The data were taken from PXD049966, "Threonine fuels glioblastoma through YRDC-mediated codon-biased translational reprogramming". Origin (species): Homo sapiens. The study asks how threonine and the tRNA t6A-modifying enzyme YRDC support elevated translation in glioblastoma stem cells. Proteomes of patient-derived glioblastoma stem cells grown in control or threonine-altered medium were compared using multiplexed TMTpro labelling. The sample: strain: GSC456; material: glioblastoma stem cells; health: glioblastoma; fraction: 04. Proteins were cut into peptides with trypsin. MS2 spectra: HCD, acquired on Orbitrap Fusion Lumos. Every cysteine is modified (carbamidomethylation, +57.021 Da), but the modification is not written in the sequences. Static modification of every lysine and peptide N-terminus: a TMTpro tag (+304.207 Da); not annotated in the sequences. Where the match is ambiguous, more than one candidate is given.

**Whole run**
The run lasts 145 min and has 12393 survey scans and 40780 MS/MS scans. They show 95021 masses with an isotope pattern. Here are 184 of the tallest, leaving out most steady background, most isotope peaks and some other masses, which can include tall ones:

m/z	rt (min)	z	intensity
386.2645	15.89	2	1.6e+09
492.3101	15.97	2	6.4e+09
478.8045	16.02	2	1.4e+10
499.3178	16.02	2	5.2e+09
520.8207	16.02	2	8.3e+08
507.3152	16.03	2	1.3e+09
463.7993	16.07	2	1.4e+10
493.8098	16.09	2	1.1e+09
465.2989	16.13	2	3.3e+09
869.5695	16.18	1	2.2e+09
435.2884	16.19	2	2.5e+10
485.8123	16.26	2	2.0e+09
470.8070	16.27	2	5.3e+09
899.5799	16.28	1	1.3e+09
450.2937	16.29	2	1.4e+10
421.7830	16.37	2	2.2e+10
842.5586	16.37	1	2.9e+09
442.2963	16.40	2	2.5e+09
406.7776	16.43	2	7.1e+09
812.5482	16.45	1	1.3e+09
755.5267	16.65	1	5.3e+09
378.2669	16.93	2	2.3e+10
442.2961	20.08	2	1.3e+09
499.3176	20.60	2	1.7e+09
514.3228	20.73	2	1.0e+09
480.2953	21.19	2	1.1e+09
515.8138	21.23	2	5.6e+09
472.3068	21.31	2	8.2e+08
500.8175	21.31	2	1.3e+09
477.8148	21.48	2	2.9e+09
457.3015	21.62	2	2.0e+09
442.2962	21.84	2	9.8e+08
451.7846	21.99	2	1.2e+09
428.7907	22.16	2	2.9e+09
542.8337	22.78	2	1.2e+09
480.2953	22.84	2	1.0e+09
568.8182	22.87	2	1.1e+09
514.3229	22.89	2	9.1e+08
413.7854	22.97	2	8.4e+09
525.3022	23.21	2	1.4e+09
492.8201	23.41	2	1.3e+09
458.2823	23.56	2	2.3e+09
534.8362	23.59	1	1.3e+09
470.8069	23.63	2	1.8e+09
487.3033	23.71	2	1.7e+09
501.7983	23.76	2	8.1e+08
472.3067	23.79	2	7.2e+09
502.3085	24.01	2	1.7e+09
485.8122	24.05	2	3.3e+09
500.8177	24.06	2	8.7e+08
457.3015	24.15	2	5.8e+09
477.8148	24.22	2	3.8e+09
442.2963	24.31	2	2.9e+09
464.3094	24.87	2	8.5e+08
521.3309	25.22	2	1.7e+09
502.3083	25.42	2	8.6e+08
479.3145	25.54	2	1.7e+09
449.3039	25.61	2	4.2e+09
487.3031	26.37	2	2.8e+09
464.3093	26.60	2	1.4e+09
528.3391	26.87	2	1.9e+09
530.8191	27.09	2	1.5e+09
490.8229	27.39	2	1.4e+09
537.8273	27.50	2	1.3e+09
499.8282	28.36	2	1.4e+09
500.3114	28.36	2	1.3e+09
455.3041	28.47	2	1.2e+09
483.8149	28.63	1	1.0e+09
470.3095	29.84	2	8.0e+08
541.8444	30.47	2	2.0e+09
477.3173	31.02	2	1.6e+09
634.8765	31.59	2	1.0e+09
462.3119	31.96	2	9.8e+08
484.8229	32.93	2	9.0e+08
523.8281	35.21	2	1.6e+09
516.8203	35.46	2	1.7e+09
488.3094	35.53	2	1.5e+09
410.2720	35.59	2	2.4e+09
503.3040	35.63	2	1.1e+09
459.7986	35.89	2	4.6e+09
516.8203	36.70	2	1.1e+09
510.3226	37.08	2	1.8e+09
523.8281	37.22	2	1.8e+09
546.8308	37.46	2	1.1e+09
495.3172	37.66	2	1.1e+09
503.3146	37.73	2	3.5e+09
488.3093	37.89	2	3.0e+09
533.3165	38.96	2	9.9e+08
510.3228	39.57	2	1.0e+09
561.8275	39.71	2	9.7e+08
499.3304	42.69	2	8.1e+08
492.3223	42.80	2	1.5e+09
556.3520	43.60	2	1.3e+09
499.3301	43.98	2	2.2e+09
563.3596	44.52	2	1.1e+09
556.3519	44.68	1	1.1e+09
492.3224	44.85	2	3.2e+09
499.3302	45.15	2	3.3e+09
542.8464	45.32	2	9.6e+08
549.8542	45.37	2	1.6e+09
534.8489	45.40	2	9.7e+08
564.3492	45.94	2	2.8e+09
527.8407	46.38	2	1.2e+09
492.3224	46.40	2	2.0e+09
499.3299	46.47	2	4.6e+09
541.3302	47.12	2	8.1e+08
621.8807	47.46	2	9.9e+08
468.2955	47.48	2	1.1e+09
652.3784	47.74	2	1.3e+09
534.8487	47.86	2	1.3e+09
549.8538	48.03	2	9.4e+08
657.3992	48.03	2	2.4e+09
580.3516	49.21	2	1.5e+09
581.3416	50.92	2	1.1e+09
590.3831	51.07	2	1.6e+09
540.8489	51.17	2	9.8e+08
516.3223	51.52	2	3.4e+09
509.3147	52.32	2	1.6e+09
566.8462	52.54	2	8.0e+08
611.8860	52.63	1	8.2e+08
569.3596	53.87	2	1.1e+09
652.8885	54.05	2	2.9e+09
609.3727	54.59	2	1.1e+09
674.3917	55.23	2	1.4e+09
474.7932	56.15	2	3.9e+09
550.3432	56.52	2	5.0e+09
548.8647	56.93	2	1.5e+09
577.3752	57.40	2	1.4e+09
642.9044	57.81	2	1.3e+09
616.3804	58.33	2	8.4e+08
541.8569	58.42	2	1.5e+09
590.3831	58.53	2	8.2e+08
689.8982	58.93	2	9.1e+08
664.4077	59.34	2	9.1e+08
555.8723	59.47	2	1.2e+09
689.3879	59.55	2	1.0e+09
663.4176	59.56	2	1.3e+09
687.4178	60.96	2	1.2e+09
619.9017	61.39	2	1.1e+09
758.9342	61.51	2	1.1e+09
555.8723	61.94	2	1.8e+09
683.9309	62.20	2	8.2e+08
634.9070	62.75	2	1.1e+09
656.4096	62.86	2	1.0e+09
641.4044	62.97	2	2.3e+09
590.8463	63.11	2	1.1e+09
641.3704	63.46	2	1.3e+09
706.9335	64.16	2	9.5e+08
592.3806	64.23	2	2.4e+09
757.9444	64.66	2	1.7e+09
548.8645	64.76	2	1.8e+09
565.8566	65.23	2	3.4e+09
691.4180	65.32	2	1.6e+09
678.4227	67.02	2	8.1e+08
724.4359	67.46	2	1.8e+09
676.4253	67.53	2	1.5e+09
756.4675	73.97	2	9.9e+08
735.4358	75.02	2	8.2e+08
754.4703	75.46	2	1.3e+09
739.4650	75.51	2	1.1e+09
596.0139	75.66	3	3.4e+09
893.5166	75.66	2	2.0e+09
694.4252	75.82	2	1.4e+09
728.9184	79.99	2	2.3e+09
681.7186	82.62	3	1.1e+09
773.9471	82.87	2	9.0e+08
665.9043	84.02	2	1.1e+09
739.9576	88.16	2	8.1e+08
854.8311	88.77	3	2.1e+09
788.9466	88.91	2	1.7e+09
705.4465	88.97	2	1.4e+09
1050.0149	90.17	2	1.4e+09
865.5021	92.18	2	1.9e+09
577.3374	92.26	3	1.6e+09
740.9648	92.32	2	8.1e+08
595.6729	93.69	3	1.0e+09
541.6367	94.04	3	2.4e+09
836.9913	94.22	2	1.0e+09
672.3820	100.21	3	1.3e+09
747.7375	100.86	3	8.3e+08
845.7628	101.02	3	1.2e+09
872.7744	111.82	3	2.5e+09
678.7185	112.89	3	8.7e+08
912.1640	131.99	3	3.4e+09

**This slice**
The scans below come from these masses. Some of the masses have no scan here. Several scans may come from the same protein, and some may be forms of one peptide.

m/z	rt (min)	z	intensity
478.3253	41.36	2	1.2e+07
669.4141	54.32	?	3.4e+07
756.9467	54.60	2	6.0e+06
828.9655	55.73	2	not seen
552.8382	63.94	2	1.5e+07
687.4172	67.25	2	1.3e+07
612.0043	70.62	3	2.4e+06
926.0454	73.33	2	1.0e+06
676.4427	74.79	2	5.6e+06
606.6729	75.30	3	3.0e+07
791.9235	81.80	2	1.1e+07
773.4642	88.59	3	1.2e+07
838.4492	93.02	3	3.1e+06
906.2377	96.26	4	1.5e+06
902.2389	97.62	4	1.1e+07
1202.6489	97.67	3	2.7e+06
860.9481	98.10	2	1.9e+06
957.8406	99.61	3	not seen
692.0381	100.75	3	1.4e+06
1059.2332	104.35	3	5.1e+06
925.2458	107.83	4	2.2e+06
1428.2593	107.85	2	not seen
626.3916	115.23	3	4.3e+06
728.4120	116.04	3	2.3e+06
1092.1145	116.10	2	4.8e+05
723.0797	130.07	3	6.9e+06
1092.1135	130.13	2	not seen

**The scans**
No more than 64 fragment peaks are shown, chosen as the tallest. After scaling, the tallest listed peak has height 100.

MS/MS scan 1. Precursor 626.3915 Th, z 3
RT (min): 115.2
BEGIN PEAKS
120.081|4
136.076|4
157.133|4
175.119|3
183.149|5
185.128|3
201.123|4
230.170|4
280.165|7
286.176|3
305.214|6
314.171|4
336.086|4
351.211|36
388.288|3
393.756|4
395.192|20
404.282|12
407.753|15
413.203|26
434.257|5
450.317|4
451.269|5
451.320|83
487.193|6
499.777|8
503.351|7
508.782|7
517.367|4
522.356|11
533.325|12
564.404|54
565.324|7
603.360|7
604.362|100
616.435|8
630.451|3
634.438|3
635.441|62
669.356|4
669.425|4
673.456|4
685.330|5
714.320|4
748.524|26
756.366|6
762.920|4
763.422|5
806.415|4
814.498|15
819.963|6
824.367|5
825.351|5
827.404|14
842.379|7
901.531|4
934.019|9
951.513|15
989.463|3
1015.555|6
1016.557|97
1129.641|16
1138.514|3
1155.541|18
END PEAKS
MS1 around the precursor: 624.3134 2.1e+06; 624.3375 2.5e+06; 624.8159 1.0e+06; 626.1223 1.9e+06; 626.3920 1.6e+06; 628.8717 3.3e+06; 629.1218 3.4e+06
Peak identities: y1 +K = 451.320, y2 +I = 564.404, y3 +A = 635.441, y4 +I = 748.524, b1 +E = 434.257, b2 +V = 533.325, b3 +A = 604.362, b5 +PI = 814.498, b6 +S = 901.531, b7 +D = 1016.557, b8 +I = 1129.641, internal IA-CO = 157.133, internal IA = 185.128, internal IS = 201.123, internal PISD = 413.203, intact tag = 305.214
Sequence: EVAPISDIIAIK
Reliability: 0.99

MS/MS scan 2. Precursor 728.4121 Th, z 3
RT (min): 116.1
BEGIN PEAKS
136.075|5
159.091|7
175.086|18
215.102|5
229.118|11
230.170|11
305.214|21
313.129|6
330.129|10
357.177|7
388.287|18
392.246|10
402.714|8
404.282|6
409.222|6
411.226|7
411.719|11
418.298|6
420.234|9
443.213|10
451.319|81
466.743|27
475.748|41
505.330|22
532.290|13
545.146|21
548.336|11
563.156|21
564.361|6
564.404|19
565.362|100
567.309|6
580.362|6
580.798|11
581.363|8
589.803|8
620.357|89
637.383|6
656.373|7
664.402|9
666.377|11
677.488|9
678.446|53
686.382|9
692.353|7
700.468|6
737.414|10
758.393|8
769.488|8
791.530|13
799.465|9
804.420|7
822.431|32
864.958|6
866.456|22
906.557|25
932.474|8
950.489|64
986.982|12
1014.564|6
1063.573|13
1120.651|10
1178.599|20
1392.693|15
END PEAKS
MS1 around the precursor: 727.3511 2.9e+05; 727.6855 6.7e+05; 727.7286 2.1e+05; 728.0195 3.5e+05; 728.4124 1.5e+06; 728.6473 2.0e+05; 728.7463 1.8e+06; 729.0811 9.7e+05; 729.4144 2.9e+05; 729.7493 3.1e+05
Peak identities: y1 +K = 451.319, y2 +N = 565.362, y3 +L = 678.446, y4 +L = 791.530, y5 +D = 906.557, y7 +DV = 1120.651, b1 +S = 392.246, b2 +L = 505.330, b3 +D = 620.357, b4 +W(ox) = 822.431, b5 +Q = 950.489, b6 +I = 1063.573, b7 +D = 1178.599, b9 +VD = 1392.693, y2-NH3 = 548.336, b4-H2O = 804.420, b5-H2O = 932.474, internal DV = 215.102, internal LD = 229.118, internal DVD = 330.129, internal QID = 357.177, internal IDVD = 443.213, immonium W = 159.091, intact tag = 305.214
Sequence: SLDW(ox)QIDVDLLNK
Reliability: 0.90

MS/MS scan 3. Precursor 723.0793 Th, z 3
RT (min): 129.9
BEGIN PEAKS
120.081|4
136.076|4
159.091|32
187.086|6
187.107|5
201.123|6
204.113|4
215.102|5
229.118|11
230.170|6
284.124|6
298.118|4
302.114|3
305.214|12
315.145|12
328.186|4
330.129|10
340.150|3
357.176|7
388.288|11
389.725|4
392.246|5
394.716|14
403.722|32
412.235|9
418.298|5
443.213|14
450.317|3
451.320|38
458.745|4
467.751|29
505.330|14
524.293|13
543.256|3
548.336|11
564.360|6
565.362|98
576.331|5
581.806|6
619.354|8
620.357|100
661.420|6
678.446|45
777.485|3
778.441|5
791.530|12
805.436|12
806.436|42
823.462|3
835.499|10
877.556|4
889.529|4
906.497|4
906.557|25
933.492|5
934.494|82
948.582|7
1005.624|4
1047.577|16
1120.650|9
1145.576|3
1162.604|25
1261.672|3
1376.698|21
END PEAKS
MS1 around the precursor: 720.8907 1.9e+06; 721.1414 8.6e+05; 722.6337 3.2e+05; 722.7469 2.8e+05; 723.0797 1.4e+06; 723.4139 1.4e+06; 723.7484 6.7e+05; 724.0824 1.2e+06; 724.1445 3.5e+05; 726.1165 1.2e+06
Relative to scan 2, the neutral mass is about 16.00 Da lighter. The peaks in common include scan 2's b2, b3, y1, y2, y3, y4, y5 and y7. Moved by the same mass: scan 2's b4 to 806.436, b5 to 934.494, b6 to 1047.577, b7 to 1162.604, b9 to 1376.698.
Peak identities: y1 +K = 451.320, y2 +N = 565.362, y3 +L = 678.446, y4 +L = 791.530, y5 +D = 906.557, y6 +V = 1005.624, y7 +D = 1120.650, b1 +S = 392.246, b2 +L = 505.330, b3 +D = 620.357, b4 +W = 806.436, b5 +Q = 934.494, b6 +I = 1047.577, b7 +D = 1162.604, b8 +V = 1261.672, b9 +D = 1376.698, y2-NH3 = 548.336, y3-NH3 = 661.420, y5-NH3 = 889.529, b7-NH3 = 1145.576, a4 = 778.441, a5 = 906.497, internal DV-CO = 187.107, internal LD-CO = 201.123, internal DV = 215.102, internal LD = 229.118, internal DW = 302.114, internal WQ = 315.145, internal IDV = 328.186, internal DVD = 330.129, internal QID = 357.176, internal IDVD = 443.213, internal LDWQ = 543.256, immonium W = 159.091, intact tag = 305.214
Sequence: SLDWQIDVDLLNK
Reliability: 0.99

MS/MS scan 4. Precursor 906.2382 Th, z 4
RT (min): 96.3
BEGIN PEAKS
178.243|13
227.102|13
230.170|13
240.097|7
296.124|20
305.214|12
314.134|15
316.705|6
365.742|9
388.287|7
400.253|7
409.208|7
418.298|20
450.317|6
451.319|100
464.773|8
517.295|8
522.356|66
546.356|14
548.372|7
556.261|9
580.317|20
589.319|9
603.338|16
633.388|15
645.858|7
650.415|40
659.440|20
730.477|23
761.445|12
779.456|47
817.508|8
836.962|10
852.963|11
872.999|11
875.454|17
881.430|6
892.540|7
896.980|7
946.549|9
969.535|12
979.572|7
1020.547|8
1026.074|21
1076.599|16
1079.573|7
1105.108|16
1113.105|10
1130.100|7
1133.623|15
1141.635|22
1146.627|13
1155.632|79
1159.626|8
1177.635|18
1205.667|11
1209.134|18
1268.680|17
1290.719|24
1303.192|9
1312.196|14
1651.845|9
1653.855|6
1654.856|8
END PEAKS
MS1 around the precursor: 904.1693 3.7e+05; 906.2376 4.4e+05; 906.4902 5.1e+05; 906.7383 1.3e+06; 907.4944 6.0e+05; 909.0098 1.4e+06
Peak identities: y1 +K = 451.319, y2 +A = 522.356, y3 +Q = 650.415, y4 +E = 779.456, y5 +I = 892.540, y6 +S = 979.572, y8 +PE = 1205.667, y8++ = 603.338, b1 +I = 418.298, b2 +Q = 546.356, b3 +I = 659.440, b4 +A = 730.477, b5 +S = 817.508, b6 +E = 946.549, b9 +SSG = 1177.635, b10 +I = 1290.719, b13++ +PER = 836.962, b17++ = 1079.573, b18++ +T = 1130.100, b20++ +GT = 1209.134, y3-NH3 = 633.388, y4-H2O = 761.445, b9-H2O = 1159.626, internal PE = 227.102, internal PES-H2O = 296.124, internal PES = 314.134, internal PESIE = 556.261, intact tag = 305.214
Sequence: IQIASESSGIPERP(ox)CVLTGTPESIEQAK
Reliability: 0.65
Competing matches: IQIASESSGIP(ox)ERPCVLTGTPESIEQAK [0.05]; other [0.30]
These differ only in where the modification sits.

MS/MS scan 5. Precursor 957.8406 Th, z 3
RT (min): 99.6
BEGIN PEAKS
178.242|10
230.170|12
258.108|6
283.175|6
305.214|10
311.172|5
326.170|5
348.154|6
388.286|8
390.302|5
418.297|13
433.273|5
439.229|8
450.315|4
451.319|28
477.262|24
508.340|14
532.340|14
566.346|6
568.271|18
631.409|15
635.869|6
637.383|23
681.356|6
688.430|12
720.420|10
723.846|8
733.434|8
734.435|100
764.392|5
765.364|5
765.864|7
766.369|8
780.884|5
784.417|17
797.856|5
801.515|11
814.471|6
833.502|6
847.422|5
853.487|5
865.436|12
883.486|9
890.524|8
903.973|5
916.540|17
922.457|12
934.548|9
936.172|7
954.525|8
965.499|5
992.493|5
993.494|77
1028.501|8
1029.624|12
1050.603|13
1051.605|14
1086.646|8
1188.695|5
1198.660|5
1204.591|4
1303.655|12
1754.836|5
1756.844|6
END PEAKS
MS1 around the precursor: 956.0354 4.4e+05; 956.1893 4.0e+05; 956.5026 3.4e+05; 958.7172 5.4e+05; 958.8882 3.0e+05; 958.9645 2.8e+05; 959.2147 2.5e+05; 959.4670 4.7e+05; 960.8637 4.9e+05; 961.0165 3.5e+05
Peak identities: y1 +K = 451.319, y2 +D = 566.346, y3 +A = 637.383, y4 +P = 734.435, y5 +V = 833.502, y6 +T = 934.548, y8 +TY = 1198.660, b2 +GD = 477.262, b4 +W(ox)S = 766.369, b5 +V = 865.436, b6 +G = 922.457, b7 +A = 993.494, b10 +PGG = 1204.591, b11 +V = 1303.655, y6-H2O = 916.540, b5-H2O = 847.422, a7 = 965.499, internal QE = 258.108, internal PGGV = 311.172, internal PGGVQ = 439.229, internal PGGVQE = 568.271, intact tag = 305.214
Sequence: GDW(ox)SVGAPGGVQEITYTVPADK
Reliability: 0.75
Competing matches: other [0.25]

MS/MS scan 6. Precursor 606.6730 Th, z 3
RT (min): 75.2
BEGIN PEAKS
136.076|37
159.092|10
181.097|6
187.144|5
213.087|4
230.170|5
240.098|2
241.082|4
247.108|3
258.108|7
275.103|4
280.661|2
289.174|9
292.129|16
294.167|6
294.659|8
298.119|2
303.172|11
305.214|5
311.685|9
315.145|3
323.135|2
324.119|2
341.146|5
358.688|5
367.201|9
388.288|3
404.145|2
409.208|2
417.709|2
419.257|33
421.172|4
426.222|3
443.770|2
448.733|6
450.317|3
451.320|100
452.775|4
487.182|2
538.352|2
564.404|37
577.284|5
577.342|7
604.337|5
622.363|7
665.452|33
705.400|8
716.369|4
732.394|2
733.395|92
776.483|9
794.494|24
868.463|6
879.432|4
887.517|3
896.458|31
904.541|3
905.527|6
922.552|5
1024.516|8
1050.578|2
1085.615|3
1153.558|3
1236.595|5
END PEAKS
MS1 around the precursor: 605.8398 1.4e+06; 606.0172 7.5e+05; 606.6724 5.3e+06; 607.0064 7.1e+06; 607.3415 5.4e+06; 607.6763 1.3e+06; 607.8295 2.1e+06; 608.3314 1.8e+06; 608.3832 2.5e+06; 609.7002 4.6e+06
Peak identities: y1 +K = 451.320, y2 +I = 564.404, y3 +T = 665.452, y4 +E = 794.494, y5 +Q = 922.552, y6 +Y = 1085.615, b1 +N = 419.257, b3 +WQ = 733.395, b4 +Y = 896.458, b5 +Q = 1024.516, b6 +E = 1153.558, y4-H2O = 776.483, y5-H2O = 904.541, y5-NH3 = 905.527, y5-H2O++ = 452.775, b3-NH3 = 716.369, b4-NH3 = 879.432, b7-H2O = 1236.595, a2 = 577.342, a3 = 705.400, a4 = 868.463, internal QE-H2O = 240.098, internal QE = 258.108, internal QY = 292.129, internal WQ = 315.145, internal YQE = 421.172, immonium Y = 136.076, immonium W = 159.092, intact tag = 305.214
Sequence: NWQYQETIK
Reliability: 0.99

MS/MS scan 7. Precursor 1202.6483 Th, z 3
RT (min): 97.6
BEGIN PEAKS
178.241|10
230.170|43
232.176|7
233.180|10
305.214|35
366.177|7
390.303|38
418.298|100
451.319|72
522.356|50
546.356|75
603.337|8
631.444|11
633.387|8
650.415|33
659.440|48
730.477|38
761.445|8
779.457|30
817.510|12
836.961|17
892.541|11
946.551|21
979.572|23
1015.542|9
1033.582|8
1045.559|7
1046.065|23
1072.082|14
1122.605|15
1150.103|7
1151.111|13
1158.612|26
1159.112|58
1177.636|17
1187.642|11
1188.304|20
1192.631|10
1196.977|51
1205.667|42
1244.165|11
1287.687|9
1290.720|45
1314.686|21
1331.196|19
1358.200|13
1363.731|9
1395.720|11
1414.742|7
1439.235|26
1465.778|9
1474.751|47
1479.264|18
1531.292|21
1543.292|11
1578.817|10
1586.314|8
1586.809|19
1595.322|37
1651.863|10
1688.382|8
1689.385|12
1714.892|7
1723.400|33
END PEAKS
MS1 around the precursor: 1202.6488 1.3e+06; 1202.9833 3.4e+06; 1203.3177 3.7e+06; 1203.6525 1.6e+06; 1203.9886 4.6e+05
Peak identities: y1 +K = 451.319, y2 +A = 522.356, y3 +Q = 650.415, y4 +E = 779.457, y5 +I = 892.541, y6 +S = 979.572, y8 +PE = 1205.667, y8++ = 603.337, y10 +GT = 1363.731, y16++ = 1045.559, y18++ +PE = 1158.612, b1 +I = 418.298, b2 +Q = 546.356, b3 +I = 659.440, b4 +A = 730.477, b5 +S = 817.510, b6 +E = 946.551, b7 +S = 1033.582, b9 +SG = 1177.636, b10 +I = 1290.720, b13++ +PER = 836.961, y3-NH3 = 633.387, y4-H2O = 761.445, y18-NH3++ = 1150.103, y27-NH3++ = 1586.314, b20-NH3++ = 1192.631, a1 = 390.303, a3 = 631.444, parent-NH3+++ = 1196.977, intact tag = 305.214, y18++ 13C = 1159.112, y27-NH3++ 13C = 1586.809
Sequence: IQIASESSGIPERPCVLTGTPESIEQAK
Reliability: 0.99

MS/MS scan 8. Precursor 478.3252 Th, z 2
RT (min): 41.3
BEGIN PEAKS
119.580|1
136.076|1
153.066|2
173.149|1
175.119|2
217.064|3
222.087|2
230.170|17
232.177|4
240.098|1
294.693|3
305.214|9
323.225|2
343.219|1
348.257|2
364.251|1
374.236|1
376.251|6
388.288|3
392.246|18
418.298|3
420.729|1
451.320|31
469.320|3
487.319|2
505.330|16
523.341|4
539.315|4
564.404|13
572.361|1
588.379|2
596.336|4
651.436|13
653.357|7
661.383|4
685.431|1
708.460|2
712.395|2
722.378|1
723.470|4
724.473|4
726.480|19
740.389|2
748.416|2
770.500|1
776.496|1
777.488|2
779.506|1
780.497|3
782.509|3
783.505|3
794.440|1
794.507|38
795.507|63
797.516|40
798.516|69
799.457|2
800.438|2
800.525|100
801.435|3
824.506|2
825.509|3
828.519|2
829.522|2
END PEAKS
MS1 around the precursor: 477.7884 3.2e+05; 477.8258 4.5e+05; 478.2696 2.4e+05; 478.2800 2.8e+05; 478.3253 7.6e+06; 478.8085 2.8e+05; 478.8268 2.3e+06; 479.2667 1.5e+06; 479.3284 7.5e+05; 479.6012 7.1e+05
Peak identities: no ion series assigned
Sequence: not identified

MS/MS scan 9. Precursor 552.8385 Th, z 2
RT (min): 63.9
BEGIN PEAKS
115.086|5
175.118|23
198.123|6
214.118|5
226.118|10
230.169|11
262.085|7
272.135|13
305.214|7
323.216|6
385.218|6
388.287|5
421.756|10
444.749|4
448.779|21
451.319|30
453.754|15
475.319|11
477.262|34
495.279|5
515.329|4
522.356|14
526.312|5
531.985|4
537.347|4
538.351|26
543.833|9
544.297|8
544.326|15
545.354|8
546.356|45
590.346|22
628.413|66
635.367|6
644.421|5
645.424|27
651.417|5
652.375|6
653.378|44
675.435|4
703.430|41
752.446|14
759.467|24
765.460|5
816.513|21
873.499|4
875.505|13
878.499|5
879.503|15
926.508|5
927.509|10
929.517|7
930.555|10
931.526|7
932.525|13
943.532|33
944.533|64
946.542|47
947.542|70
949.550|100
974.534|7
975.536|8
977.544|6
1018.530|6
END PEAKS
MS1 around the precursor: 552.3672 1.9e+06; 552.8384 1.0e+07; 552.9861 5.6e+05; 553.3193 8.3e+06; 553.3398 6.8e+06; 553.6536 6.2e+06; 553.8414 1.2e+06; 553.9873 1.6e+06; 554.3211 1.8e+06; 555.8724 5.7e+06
Peak identities: y1 +R = 175.118, y4 +LLN = 515.329, y5 +L = 628.413, b2 +GD = 477.262, b3 +L = 590.346, b4 +L = 703.430, b5 +L = 816.513, b6 +N = 930.555, y2-NH3 = 272.135, y3-NH3 = 385.218, a4 = 675.435, parent-H2O++ = 543.833, parent-NH3++ = 544.326, intact tag = 305.214
Sequence: GDLLLNR
Reliability: 0.98

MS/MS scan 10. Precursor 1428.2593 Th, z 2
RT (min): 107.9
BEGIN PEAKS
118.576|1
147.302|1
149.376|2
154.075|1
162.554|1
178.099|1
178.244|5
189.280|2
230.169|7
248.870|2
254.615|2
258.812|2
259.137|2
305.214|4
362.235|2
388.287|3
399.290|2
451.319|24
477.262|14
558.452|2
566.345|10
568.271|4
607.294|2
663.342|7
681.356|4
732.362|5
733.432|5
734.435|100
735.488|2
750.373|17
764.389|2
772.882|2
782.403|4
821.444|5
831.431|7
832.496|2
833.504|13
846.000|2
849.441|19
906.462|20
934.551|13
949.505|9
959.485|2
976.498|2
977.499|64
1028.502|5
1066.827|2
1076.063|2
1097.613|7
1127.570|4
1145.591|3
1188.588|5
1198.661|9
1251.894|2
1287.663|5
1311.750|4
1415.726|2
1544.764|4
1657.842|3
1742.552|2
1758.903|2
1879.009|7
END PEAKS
Peak identities: y1 +K = 451.319, y2 +D = 566.345, y4 +PA = 734.435, y5 +V = 833.504, y6 +T = 934.551, y7 +Y = 1097.613, y8 +T = 1198.661, y9 +I = 1311.750, y15 = 1879.009, b1 +G = 362.235, b2 +D = 477.262, b3 +W = 663.342, b4 +S = 750.373, b5 +V = 849.441, b6 +G = 906.462, b7 +A = 977.499, b10 +PGG = 1188.588, b11 +V = 1287.663, b12 +Q = 1415.726, b13 +E = 1544.764, b14 +I = 1657.842, b15 +T = 1758.903, b4-H2O = 732.362, b5-H2O = 831.431, b7-H2O = 959.485, a5 = 821.444, a7 = 949.505, internal PGGVQE = 568.271, intact tag = 305.214
Sequence: GDWSVGAPGGVQEITYTVPADK
Reliability: 0.99

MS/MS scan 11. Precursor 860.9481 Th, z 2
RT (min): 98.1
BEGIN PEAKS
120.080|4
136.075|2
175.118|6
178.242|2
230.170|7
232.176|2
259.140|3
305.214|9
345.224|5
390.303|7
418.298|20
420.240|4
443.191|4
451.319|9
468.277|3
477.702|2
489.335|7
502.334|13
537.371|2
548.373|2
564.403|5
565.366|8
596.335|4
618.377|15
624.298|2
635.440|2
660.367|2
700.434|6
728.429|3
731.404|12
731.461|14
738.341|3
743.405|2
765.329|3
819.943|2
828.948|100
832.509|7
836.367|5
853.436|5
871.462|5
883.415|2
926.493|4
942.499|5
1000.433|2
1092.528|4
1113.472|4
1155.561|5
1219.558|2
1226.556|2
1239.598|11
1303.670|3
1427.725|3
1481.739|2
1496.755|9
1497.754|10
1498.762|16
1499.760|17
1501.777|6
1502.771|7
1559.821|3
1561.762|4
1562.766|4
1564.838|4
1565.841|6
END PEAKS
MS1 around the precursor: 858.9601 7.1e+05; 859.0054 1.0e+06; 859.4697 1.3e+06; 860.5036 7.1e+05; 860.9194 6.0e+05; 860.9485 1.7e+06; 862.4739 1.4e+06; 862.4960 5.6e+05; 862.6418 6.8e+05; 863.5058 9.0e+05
Peak identities: y1 +R = 175.118, y4 +LIT = 502.334, y6 +ND = 731.404, b1 +L = 418.298, b2 +F = 565.366, b3 +Y = 728.429, b7 = 1219.558, y2-NH3 = 259.140, y9-CH4SO = 1092.528, y10-CH4SO = 1239.598, b5-CH4SO = 926.493, b7-CH4SO = 1155.561, b9-H2O = 1427.725, a1 = 390.303, a2 = 537.371, a3 = 700.434, parent-CH4SO++ = 828.948, immonium F = 120.080, immonium Y = 136.075, intact tag = 305.214
Sequence: LFYM(ox)DNDLITR
Reliability: 0.99

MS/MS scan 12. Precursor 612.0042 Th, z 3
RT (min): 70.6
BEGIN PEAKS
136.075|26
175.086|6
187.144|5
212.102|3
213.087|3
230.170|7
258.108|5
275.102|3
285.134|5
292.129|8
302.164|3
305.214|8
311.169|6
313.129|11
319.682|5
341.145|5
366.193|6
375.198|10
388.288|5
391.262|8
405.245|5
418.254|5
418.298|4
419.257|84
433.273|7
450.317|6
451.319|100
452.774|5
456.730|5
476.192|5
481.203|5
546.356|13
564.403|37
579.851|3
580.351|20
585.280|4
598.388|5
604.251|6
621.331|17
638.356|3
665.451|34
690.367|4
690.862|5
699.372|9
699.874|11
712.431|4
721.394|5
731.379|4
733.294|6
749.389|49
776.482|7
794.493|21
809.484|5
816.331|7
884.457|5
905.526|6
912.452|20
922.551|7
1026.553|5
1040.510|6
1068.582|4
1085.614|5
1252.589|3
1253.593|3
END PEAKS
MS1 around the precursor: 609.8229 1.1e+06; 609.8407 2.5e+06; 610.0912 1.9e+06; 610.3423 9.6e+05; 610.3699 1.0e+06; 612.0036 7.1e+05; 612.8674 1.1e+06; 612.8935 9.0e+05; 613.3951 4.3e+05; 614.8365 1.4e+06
Compared with scan 6, this peptide measures about 15.99 Da heavier. Shared peaks include that scan's b1, y1, y2, y3, y4, y5 and y6. Shifted by that mass: scan 6's b3 to 749.389, b4 to 912.452, b5 to 1040.510.
Peak identities: y1 +K = 451.319, y2 +I = 564.403, y3 +T = 665.451, y4 +E = 794.493, y5 +Q = 922.551, y6 +Y = 1085.614, b1 +N = 419.257, b2 +W(ox) = 621.331, b3 +Q = 749.389, b4 +Y = 912.452, b5 +Q = 1040.510, y4-H2O = 776.482, y5-NH3 = 905.526, y5-H2O++ = 452.774, y6-NH3 = 1068.582, y8-H2O++ = 699.372, b3-H2O = 731.379, b7-H2O = 1252.589, a1 = 391.262, a3 = 721.394, a4 = 884.457, internal QE = 258.108, internal QY = 292.129, immonium Y = 136.075, intact tag = 305.214, y8-H2O++ 13C = 699.874, b7-H2O 13C = 1253.593
Sequence: NW(ox)QYQETIK
Reliability: 0.90

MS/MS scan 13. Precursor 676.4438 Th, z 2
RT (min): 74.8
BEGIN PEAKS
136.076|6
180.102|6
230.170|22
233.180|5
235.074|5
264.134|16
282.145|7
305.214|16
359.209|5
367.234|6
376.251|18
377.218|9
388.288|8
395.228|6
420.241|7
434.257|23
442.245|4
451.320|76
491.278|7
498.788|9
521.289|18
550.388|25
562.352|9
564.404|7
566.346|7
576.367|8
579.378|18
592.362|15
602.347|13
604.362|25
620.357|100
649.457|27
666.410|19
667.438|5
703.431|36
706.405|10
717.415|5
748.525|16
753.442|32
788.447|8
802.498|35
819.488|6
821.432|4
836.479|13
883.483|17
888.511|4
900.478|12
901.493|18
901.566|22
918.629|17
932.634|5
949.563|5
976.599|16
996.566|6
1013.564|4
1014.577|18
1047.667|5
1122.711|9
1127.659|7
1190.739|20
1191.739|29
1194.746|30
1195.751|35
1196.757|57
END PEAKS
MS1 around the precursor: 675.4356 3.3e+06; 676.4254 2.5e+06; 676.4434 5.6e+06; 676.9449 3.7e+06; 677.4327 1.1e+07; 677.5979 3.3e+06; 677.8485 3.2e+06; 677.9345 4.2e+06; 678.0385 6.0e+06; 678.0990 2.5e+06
Peak identities: y1 +K = 451.320, y2 +V = 550.388, y3 +V = 649.457, y4 +V = 748.525, y6 +GL = 918.629, b1 +E = 434.257, b2 +G = 491.278, b3 +L = 604.362, b4 +V = 703.431, b5 +V = 802.498, b6 +V = 901.566, a3 = 576.367, parent-H2O++ = 667.438, intact tag = 305.214
Sequence: EGLVVVK
Reliability: 0.99

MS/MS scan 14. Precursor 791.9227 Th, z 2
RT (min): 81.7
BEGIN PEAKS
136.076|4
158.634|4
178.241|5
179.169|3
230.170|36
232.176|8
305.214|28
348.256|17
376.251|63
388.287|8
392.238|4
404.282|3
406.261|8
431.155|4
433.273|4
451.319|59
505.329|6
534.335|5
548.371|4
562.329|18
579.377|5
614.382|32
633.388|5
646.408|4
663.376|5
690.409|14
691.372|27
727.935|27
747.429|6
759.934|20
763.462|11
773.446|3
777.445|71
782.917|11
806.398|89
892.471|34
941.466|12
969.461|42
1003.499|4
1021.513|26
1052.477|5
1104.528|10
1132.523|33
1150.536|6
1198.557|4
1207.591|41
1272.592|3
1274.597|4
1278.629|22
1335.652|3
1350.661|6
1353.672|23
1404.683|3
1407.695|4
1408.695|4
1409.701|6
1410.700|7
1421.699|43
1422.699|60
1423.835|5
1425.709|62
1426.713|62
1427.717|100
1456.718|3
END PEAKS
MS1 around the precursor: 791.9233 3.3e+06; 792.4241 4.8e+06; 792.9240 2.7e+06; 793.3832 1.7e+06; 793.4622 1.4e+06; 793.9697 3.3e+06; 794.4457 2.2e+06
Peak identities: y1 +K = 451.319, y2 +Y = 614.382, y3 +Y = 777.445, y4 +D = 892.471, y5 +E = 1021.513, y6 +W = 1207.591, b1 +A = 376.251, b2 +W = 562.329, b3 +E = 691.372, b4 +D = 806.398, b5 +Y = 969.461, b6 +Y = 1132.523, y5-H2O = 1003.499, a1 = 348.256, a2 = 534.335, a3 = 663.376, a5 = 941.466, a6 = 1104.528, parent-H2O++ = 782.917, internal WED = 431.155, immonium Y = 136.076, intact tag = 305.214
Sequence: AWEDYYK
Reliability: 0.99

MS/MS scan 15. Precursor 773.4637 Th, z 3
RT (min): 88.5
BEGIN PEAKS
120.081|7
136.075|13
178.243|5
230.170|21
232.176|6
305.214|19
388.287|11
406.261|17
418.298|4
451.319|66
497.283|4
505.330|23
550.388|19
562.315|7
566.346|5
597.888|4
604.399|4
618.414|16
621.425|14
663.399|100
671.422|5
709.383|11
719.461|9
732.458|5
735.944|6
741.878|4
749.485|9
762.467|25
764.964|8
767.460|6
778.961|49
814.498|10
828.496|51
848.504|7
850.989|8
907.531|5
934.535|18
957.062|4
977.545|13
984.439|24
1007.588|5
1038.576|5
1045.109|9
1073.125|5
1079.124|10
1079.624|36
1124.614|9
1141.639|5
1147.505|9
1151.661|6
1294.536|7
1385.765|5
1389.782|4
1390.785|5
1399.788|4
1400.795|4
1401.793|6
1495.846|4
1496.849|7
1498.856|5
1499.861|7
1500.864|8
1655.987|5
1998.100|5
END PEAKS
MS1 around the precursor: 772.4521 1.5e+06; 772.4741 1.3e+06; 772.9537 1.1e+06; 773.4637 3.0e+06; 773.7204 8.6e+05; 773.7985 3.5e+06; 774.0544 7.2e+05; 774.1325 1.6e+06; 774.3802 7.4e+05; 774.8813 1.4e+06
Peak identities: y1 +K = 451.319, y2 +D = 566.346, y3 +P = 663.399, y4 +V = 762.467, y5++ +K = 597.888, y6++ +F = 671.422, y7++ +E = 735.944, y9++ +TE = 850.989, y10++ +I = 907.531, y11++ +V = 957.062, b1 +T = 406.261, b2 +V = 505.330, b3 +I = 618.414, b4 +T = 719.461, b5 +E = 848.504, b6 +E = 977.545, b7 +F = 1124.614, b8++ +K = 778.961, b9 +V = 1655.987, b9++ = 828.496, b11++ +PD = 934.535, parent-H2O+++ = 767.460, immonium F = 120.081, intact tag = 305.214
Sequence: TVITEEFKVPDK
Reliability: 0.99

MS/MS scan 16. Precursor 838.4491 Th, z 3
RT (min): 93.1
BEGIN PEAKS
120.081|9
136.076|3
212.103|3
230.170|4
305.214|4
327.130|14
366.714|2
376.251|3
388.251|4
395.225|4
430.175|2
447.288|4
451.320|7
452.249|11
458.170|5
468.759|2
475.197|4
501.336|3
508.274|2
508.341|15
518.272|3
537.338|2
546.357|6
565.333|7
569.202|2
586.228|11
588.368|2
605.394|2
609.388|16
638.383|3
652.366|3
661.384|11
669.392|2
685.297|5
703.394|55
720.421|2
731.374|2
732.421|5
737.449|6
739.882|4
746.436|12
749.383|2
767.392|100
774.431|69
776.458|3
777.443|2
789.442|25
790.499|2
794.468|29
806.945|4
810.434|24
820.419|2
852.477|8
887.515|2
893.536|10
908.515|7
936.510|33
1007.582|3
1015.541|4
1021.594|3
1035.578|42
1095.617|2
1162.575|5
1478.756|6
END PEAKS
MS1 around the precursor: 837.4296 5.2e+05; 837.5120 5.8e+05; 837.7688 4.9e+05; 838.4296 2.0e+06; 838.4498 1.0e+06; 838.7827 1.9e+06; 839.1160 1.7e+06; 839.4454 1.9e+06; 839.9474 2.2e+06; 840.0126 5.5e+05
Peak identities: y1 +K = 451.320, y2 +G = 508.341, y3 +T = 609.388, y4 +Q = 737.449, y5 +G = 794.468, y6 +V = 893.536, y7 +Q = 1021.594, y11 = 1478.756, y11++ = 739.882, b1 +A = 376.251, b2 +A = 447.288, b3 +V = 546.357, b4 +D = 661.384, b5 +A = 732.421, b6 +G = 789.442, b7 +F = 936.510, b8 +V = 1035.578, y4-NH3 = 720.421, y5-H2O = 776.458, y5-NH3 = 777.443, y11-NH3++ = 731.374, a7 = 908.515, a8 = 1007.582, internal PND = 327.130, internal PNDM = 458.170, internal PNDMQ = 586.228, internal PNDMQV = 685.297, immonium F = 120.081, intact tag = 305.214
Sequence: AAVDAGFVPNDMQVGQTGK
Reliability: 0.99

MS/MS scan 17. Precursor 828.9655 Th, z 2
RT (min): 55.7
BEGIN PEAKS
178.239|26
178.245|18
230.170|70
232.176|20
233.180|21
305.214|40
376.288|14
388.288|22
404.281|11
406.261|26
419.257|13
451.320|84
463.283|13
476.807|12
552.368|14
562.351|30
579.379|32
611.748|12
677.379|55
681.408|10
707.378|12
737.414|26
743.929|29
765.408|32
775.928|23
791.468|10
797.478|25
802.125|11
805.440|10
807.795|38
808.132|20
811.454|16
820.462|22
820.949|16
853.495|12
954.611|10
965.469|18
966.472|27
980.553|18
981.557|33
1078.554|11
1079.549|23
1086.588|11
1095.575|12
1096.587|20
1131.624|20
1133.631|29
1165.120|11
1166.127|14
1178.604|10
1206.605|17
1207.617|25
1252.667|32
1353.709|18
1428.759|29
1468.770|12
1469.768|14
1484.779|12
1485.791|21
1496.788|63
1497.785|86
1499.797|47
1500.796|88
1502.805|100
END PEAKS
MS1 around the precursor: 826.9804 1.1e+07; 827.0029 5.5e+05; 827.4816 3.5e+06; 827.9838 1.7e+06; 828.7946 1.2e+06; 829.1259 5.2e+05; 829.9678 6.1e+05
Peak identities: y1 +K = 451.320, y2 +Q = 579.379, y5 +QCI = 980.553, y6 +D = 1095.575, b1 +T = 406.261, b2 +G = 463.283, b3 +V = 562.351, b4 +D = 677.379, b5 +Q = 805.440, b6 +C = 965.469, b7 +I = 1078.554, b8 +Q = 1206.605, intact tag = 305.214, b8 13C = 1207.617
Sequence: TGVDQCIQK
Reliability: 0.99

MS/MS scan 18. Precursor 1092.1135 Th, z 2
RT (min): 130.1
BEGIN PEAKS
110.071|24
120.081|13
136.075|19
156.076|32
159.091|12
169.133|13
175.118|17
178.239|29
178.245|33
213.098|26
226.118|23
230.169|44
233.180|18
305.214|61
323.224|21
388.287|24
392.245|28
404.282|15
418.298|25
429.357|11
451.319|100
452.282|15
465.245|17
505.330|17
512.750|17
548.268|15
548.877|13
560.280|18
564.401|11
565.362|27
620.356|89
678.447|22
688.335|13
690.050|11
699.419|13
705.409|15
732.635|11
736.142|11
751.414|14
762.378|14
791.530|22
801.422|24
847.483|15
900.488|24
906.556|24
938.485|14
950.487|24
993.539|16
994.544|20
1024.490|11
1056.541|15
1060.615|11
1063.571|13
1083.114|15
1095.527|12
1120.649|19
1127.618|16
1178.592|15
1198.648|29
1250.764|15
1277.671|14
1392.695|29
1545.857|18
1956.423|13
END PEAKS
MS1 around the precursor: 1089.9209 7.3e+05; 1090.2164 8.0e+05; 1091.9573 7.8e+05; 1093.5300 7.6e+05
Same neutral mass as scan 2, in a different charge state, but 14 min later. Shared peaks include that scan's b7, b9, y1, y2, y3, y4, y5 and y7.
Peak identities: y1 +K = 451.319, y2 +N = 565.362, y3 +L = 678.447, y4 +L = 791.530, y5 +D = 906.556, y7 +DV = 1120.649, b1 +S = 392.245, b2 +L = 505.330, b3 +D = 620.356, b5 +W(ox)Q = 950.487, b6 +I = 1063.571, b7 +D = 1178.592, b8 +V = 1277.671, b9 +D = 1392.695, y10-H2O = 1545.857, parent-H2O++ = 1083.114, immonium W = 159.091, intact tag = 305.214
Sequence: SLDW(ox)QIDVDLLNK
Reliability: 0.75
Competing matches: other [0.25]

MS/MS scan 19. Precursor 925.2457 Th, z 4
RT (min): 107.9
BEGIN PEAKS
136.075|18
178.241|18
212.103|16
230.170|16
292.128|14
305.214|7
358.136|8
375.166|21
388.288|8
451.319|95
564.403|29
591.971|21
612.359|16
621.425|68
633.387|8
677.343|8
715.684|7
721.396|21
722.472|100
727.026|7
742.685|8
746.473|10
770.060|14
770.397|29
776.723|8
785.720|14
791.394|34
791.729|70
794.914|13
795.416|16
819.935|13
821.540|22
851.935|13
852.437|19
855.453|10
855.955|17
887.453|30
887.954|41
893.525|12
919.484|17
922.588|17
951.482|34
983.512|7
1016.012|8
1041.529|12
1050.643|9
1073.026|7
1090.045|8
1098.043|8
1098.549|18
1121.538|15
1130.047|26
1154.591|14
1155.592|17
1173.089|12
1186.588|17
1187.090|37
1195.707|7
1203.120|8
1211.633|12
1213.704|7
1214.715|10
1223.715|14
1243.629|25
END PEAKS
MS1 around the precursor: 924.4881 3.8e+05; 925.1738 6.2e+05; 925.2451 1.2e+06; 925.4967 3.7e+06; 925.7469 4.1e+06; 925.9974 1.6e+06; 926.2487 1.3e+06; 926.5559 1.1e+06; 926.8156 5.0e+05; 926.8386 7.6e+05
Peak identities: y1 +K = 451.319, y2 +L = 564.403, y3 +G = 621.425, y4 +T = 722.472, y5 +V = 821.540, y6 +T = 922.588, y7 +Q = 1050.643, y8 +Y = 1213.704, b5 = 1223.715, b5++ = 612.359, b7++ +M(ox)A = 721.396, b8++ +M(ox) = 794.914, b9++ +N = 851.935, b10++ +A = 887.453, b11++ +Q = 951.482, b13++ +QD = 1073.026, b14++ +N = 1130.047, b15++ +I = 1186.588, y8-H2O = 1195.707, b14-NH3++ = 1121.538, internal YQ = 292.128, internal QDN = 358.136, immonium Y = 136.075, intact tag = 305.214, b8++ 13C = 795.416, b9++ 13C = 852.437, b10++ 13C = 887.954, b15++ 13C = 1187.090, y8 13C = 1214.715
Sequence: LKEEDM(ox)AM(ox)NAQQDNILYQTVTGLK
Reliability: 0.99

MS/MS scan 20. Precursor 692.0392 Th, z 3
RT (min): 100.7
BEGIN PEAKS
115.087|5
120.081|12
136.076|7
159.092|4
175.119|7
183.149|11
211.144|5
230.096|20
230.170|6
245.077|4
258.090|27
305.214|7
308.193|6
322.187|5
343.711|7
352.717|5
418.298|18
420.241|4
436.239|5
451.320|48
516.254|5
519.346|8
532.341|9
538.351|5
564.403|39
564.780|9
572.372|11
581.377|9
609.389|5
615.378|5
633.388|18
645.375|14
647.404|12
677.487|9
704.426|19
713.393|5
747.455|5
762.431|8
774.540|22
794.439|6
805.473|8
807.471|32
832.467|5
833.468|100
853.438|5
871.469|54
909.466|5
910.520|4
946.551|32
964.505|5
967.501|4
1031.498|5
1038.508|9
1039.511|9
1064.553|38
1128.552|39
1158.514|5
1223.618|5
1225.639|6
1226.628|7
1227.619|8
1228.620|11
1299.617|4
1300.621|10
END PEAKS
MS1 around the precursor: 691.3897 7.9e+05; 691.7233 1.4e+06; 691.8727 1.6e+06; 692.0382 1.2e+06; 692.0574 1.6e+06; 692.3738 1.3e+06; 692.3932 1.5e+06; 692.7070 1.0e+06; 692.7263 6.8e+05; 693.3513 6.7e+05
Peak identities: y1 +R = 175.119, y5 = 645.375, y7 +PE = 871.469, y7++ = 436.239, y8 +C = 1031.498, y8++ = 516.254, y9 +P = 1128.552, y9++ = 564.780, b1 +L = 418.298, b2 +N = 532.341, b3 +T = 633.388, b4 +A = 704.426, b5 +E = 833.468, b6 +I = 946.551, y5-CH4SO = 581.377, y7-CH4SO = 807.471, y8-CH4SO = 967.501, y9-CH4SO = 1064.553, y10-H2O = 1223.618, b3-H2O = 615.378, a5 = 805.473, internal IP-CO = 183.149, internal IP = 211.144, internal PC-CO = 230.096, internal PC = 258.090, intact tag = 305.214
Sequence: LNTAEIPCPEPIM(ox)LR
Reliability: 0.99

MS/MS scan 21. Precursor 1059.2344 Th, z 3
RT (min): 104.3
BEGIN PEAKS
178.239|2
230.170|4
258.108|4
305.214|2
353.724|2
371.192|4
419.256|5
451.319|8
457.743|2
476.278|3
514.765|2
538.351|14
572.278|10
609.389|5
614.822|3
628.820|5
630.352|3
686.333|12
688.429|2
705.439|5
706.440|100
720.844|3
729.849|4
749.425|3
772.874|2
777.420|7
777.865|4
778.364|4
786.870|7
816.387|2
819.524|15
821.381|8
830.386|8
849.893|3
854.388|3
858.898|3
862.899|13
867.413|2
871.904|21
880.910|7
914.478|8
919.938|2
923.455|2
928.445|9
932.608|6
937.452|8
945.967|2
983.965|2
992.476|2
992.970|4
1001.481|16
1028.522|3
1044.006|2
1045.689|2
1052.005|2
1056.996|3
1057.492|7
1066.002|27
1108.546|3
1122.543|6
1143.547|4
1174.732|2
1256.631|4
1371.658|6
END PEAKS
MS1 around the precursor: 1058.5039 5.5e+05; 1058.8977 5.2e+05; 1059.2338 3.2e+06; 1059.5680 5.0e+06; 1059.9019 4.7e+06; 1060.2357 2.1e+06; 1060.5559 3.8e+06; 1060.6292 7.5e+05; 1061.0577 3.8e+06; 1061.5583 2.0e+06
Peak identities: y1 +K = 451.319, y2 +S = 538.351, y3 +A = 609.389, y4 +P = 706.440, y4++ = 353.724, y5 +I = 819.524, y6 +L = 932.608, y7 +I = 1045.689, y8 +E = 1174.732, b1 +N = 419.256, b2 +G = 476.278, b4 +PG = 630.352, b5 +F = 777.420, b6 +H = 914.478, b6++ = 457.743, b7 +N = 1028.522, b7++ = 514.765, b8 +D = 1143.547, b8++ = 572.278, b9 +I = 1256.631, b9++ = 628.820, b10 +D = 1371.658, b10++ = 686.333, b11++ +S = 729.849, b12++ +N = 786.870, b13++ +S = 830.386, b14++ +T = 880.910, b15++ +I = 937.452, b16++ +Q = 1001.481, b17++ +E = 1066.002, b18++ +I = 1122.543, y4-H2O = 688.429, b11-H2O++ = 720.844, b12-H2O++ = 777.865, b12-NH3++ = 778.364, b13-H2O++ = 821.381, b14-H2O++ = 871.904, b15-H2O++ = 928.445, b16-H2O++ = 992.476, b16-NH3++ = 992.970, b17-H2O++ = 1056.996, b17-NH3++ = 1057.492, a5 = 749.425, internal QE = 258.108, internal IQE = 371.192, intact tag = 305.214
Sequence: NGPGFHNDIDSNSTIQEILIPASK
Reliability: 0.99

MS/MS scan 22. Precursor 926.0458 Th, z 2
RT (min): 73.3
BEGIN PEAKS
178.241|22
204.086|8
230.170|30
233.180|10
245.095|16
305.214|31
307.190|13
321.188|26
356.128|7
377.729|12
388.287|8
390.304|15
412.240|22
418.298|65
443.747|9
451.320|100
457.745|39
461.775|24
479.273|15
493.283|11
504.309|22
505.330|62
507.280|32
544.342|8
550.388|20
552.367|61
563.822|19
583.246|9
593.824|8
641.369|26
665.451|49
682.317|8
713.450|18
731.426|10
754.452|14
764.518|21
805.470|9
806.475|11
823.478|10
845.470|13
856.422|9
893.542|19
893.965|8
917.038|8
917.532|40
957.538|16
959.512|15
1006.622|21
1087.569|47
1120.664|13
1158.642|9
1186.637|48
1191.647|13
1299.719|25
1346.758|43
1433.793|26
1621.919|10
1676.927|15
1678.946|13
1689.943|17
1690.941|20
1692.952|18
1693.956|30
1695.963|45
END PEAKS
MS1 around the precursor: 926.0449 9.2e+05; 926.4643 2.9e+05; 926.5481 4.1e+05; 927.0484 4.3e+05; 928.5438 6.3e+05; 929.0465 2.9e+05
Peak identities: y1 +K = 451.320, y2 +T = 552.367, y3 +L = 665.451, y4 +V = 764.518, y6 +NQ = 1006.622, y7 +N = 1120.664, y9 +PE = 1346.758, y10 +S = 1433.793, b1 +L = 418.298, b2 +S = 505.330, b4 +PE = 731.426, b5 +N = 845.470, b6 +N = 959.512, b7 +Q = 1087.569, b8 +V = 1186.637, b9 +L = 1299.719, a1 = 390.304, a8 = 1158.642, parent-H2O++ = 917.038, parent-NH3++ = 917.532, internal PENNQ = 583.246, internal PENNQV = 682.317, intact tag = 305.214
Sequence: LSPENNQVLTK
Reliability: 0.99

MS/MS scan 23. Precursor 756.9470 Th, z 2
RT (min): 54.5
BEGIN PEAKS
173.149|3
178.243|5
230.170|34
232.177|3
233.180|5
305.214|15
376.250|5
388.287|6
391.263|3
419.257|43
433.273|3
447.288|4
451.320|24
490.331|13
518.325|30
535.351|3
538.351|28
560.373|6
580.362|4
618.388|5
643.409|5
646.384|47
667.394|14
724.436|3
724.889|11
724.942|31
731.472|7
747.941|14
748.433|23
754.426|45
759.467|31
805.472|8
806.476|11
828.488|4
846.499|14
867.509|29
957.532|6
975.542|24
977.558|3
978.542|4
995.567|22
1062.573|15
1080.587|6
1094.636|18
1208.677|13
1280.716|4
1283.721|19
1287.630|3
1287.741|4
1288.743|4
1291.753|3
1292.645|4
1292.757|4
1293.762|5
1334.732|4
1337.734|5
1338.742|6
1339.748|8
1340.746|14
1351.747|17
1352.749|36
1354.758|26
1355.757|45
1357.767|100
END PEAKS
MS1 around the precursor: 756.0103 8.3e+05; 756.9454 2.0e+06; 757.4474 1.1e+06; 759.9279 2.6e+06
Peak identities: y1 +K = 451.320, y2 +S = 538.351, y3 +E = 667.394, y4 +S = 754.426, y5 +L = 867.509, y6 +Q = 995.567, y7 +V = 1094.636, b1 +N = 419.257, b2 +V = 518.325, b3 +Q = 646.384, b4 +L = 759.467, b5 +S = 846.499, b6 +E = 975.542, b7 +S = 1062.573, y6-H2O = 977.558, y6-NH3 = 978.542, b5-H2O = 828.488, b6-H2O = 957.532, a1 = 391.263, a2 = 490.331, a3 = 618.388, a4 = 731.472, parent-H2O++ = 747.941, parent-NH3++ = 748.433, intact tag = 305.214
Sequence: NVQLSESK
Reliability: 0.99

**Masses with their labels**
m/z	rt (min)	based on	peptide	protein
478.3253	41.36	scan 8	unlabelled	-
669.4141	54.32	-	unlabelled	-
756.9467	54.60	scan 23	NVQLSESK	RIOK1
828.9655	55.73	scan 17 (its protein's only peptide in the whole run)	TGVDQCIQK	MED28 (rests on one peptide)
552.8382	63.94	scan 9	GDLLLNR	PSMD6
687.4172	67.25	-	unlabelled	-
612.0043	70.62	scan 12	NW(ox)QYQETIK	PSMD6
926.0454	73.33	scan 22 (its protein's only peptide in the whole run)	LSPENNQVLTK	TAF12 (rests on one peptide)
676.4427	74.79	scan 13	EGLVVVK	PIK3R4
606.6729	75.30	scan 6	NWQYQETIK	PSMD6
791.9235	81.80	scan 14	AWEDYYK	FUBP3
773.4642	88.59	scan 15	TVITEEFKVPDK	FUBP3
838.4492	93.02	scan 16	AAVDAGFVPNDMQVGQTGK	ETFA
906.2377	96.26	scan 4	IQIASESSGIPERP(ox)CVLTGTPESIEQAK (uncertain)	FUBP3, if the peptide is right
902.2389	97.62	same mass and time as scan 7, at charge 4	IQIASESSGIPERPCVLTGTPESIEQAK	FUBP3
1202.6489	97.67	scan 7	IQIASESSGIPERPCVLTGTPESIEQAK	FUBP3
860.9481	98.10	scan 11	LFYM(ox)DNDLITR	PSMD6
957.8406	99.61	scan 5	GDW(ox)SVGAPGGVQEITYTVPADK (uncertain)	FUBP3, if the peptide is right
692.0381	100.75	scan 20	LNTAEIPCPEPIM(ox)LR	RIOK1
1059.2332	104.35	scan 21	NGPGFHNDIDSNSTIQEILIPASK	FUBP3
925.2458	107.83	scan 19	LKEEDM(ox)AM(ox)NAQQDNILYQTVTGLK	RIOK1
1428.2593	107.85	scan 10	GDWSVGAPGGVQEITYTVPADK	FUBP3
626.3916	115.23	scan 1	EVAPISDIIAIK	ETFA
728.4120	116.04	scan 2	SLDW(ox)QIDVDLLNK	PSMD6
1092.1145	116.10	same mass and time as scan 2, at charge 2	SLDW(ox)QIDVDLLNK	PSMD6
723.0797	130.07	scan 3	SLDWQIDVDLLNK	PSMD6
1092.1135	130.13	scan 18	SLDW(ox)QIDVDLLNK (uncertain)	PSMD6, if the peptide is right

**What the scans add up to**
- Scans 1 and 16: 2 peptides of Electron transfer flavoprotein subunit alpha, mitochondrial (ETFA, P13804). These scans cover residues 128-139 and 250-268 of its 333 residues.
- Scans 2, 3, 6, 9, 11 and 12: 4 peptides of 26S proteasome non-ATPase regulatory subunit 6 (PSMD6, Q15008). These scans cover residues 60-72, 149-159, 363-371 and 373-379 of its 389 residues. Scan 18 may belong here too.
- Scans 7, 10, 14, 15 and 21: 5 peptides of Far upstream element-binding protein 3 (FUBP3, Q96I24). These scans cover residues 76-87, 111-138, 150-173, 344-365 and 519-525 of its 572 residues. Scans 4 and 5 may belong here too.
- Scans 19, 20 and 23: 3 peptides of Serine/threonine-protein kinase RIO1 (RIOK1, Q9BRS2). These scans cover residues 257-271, 292-299 and 450-473 of its 568 residues.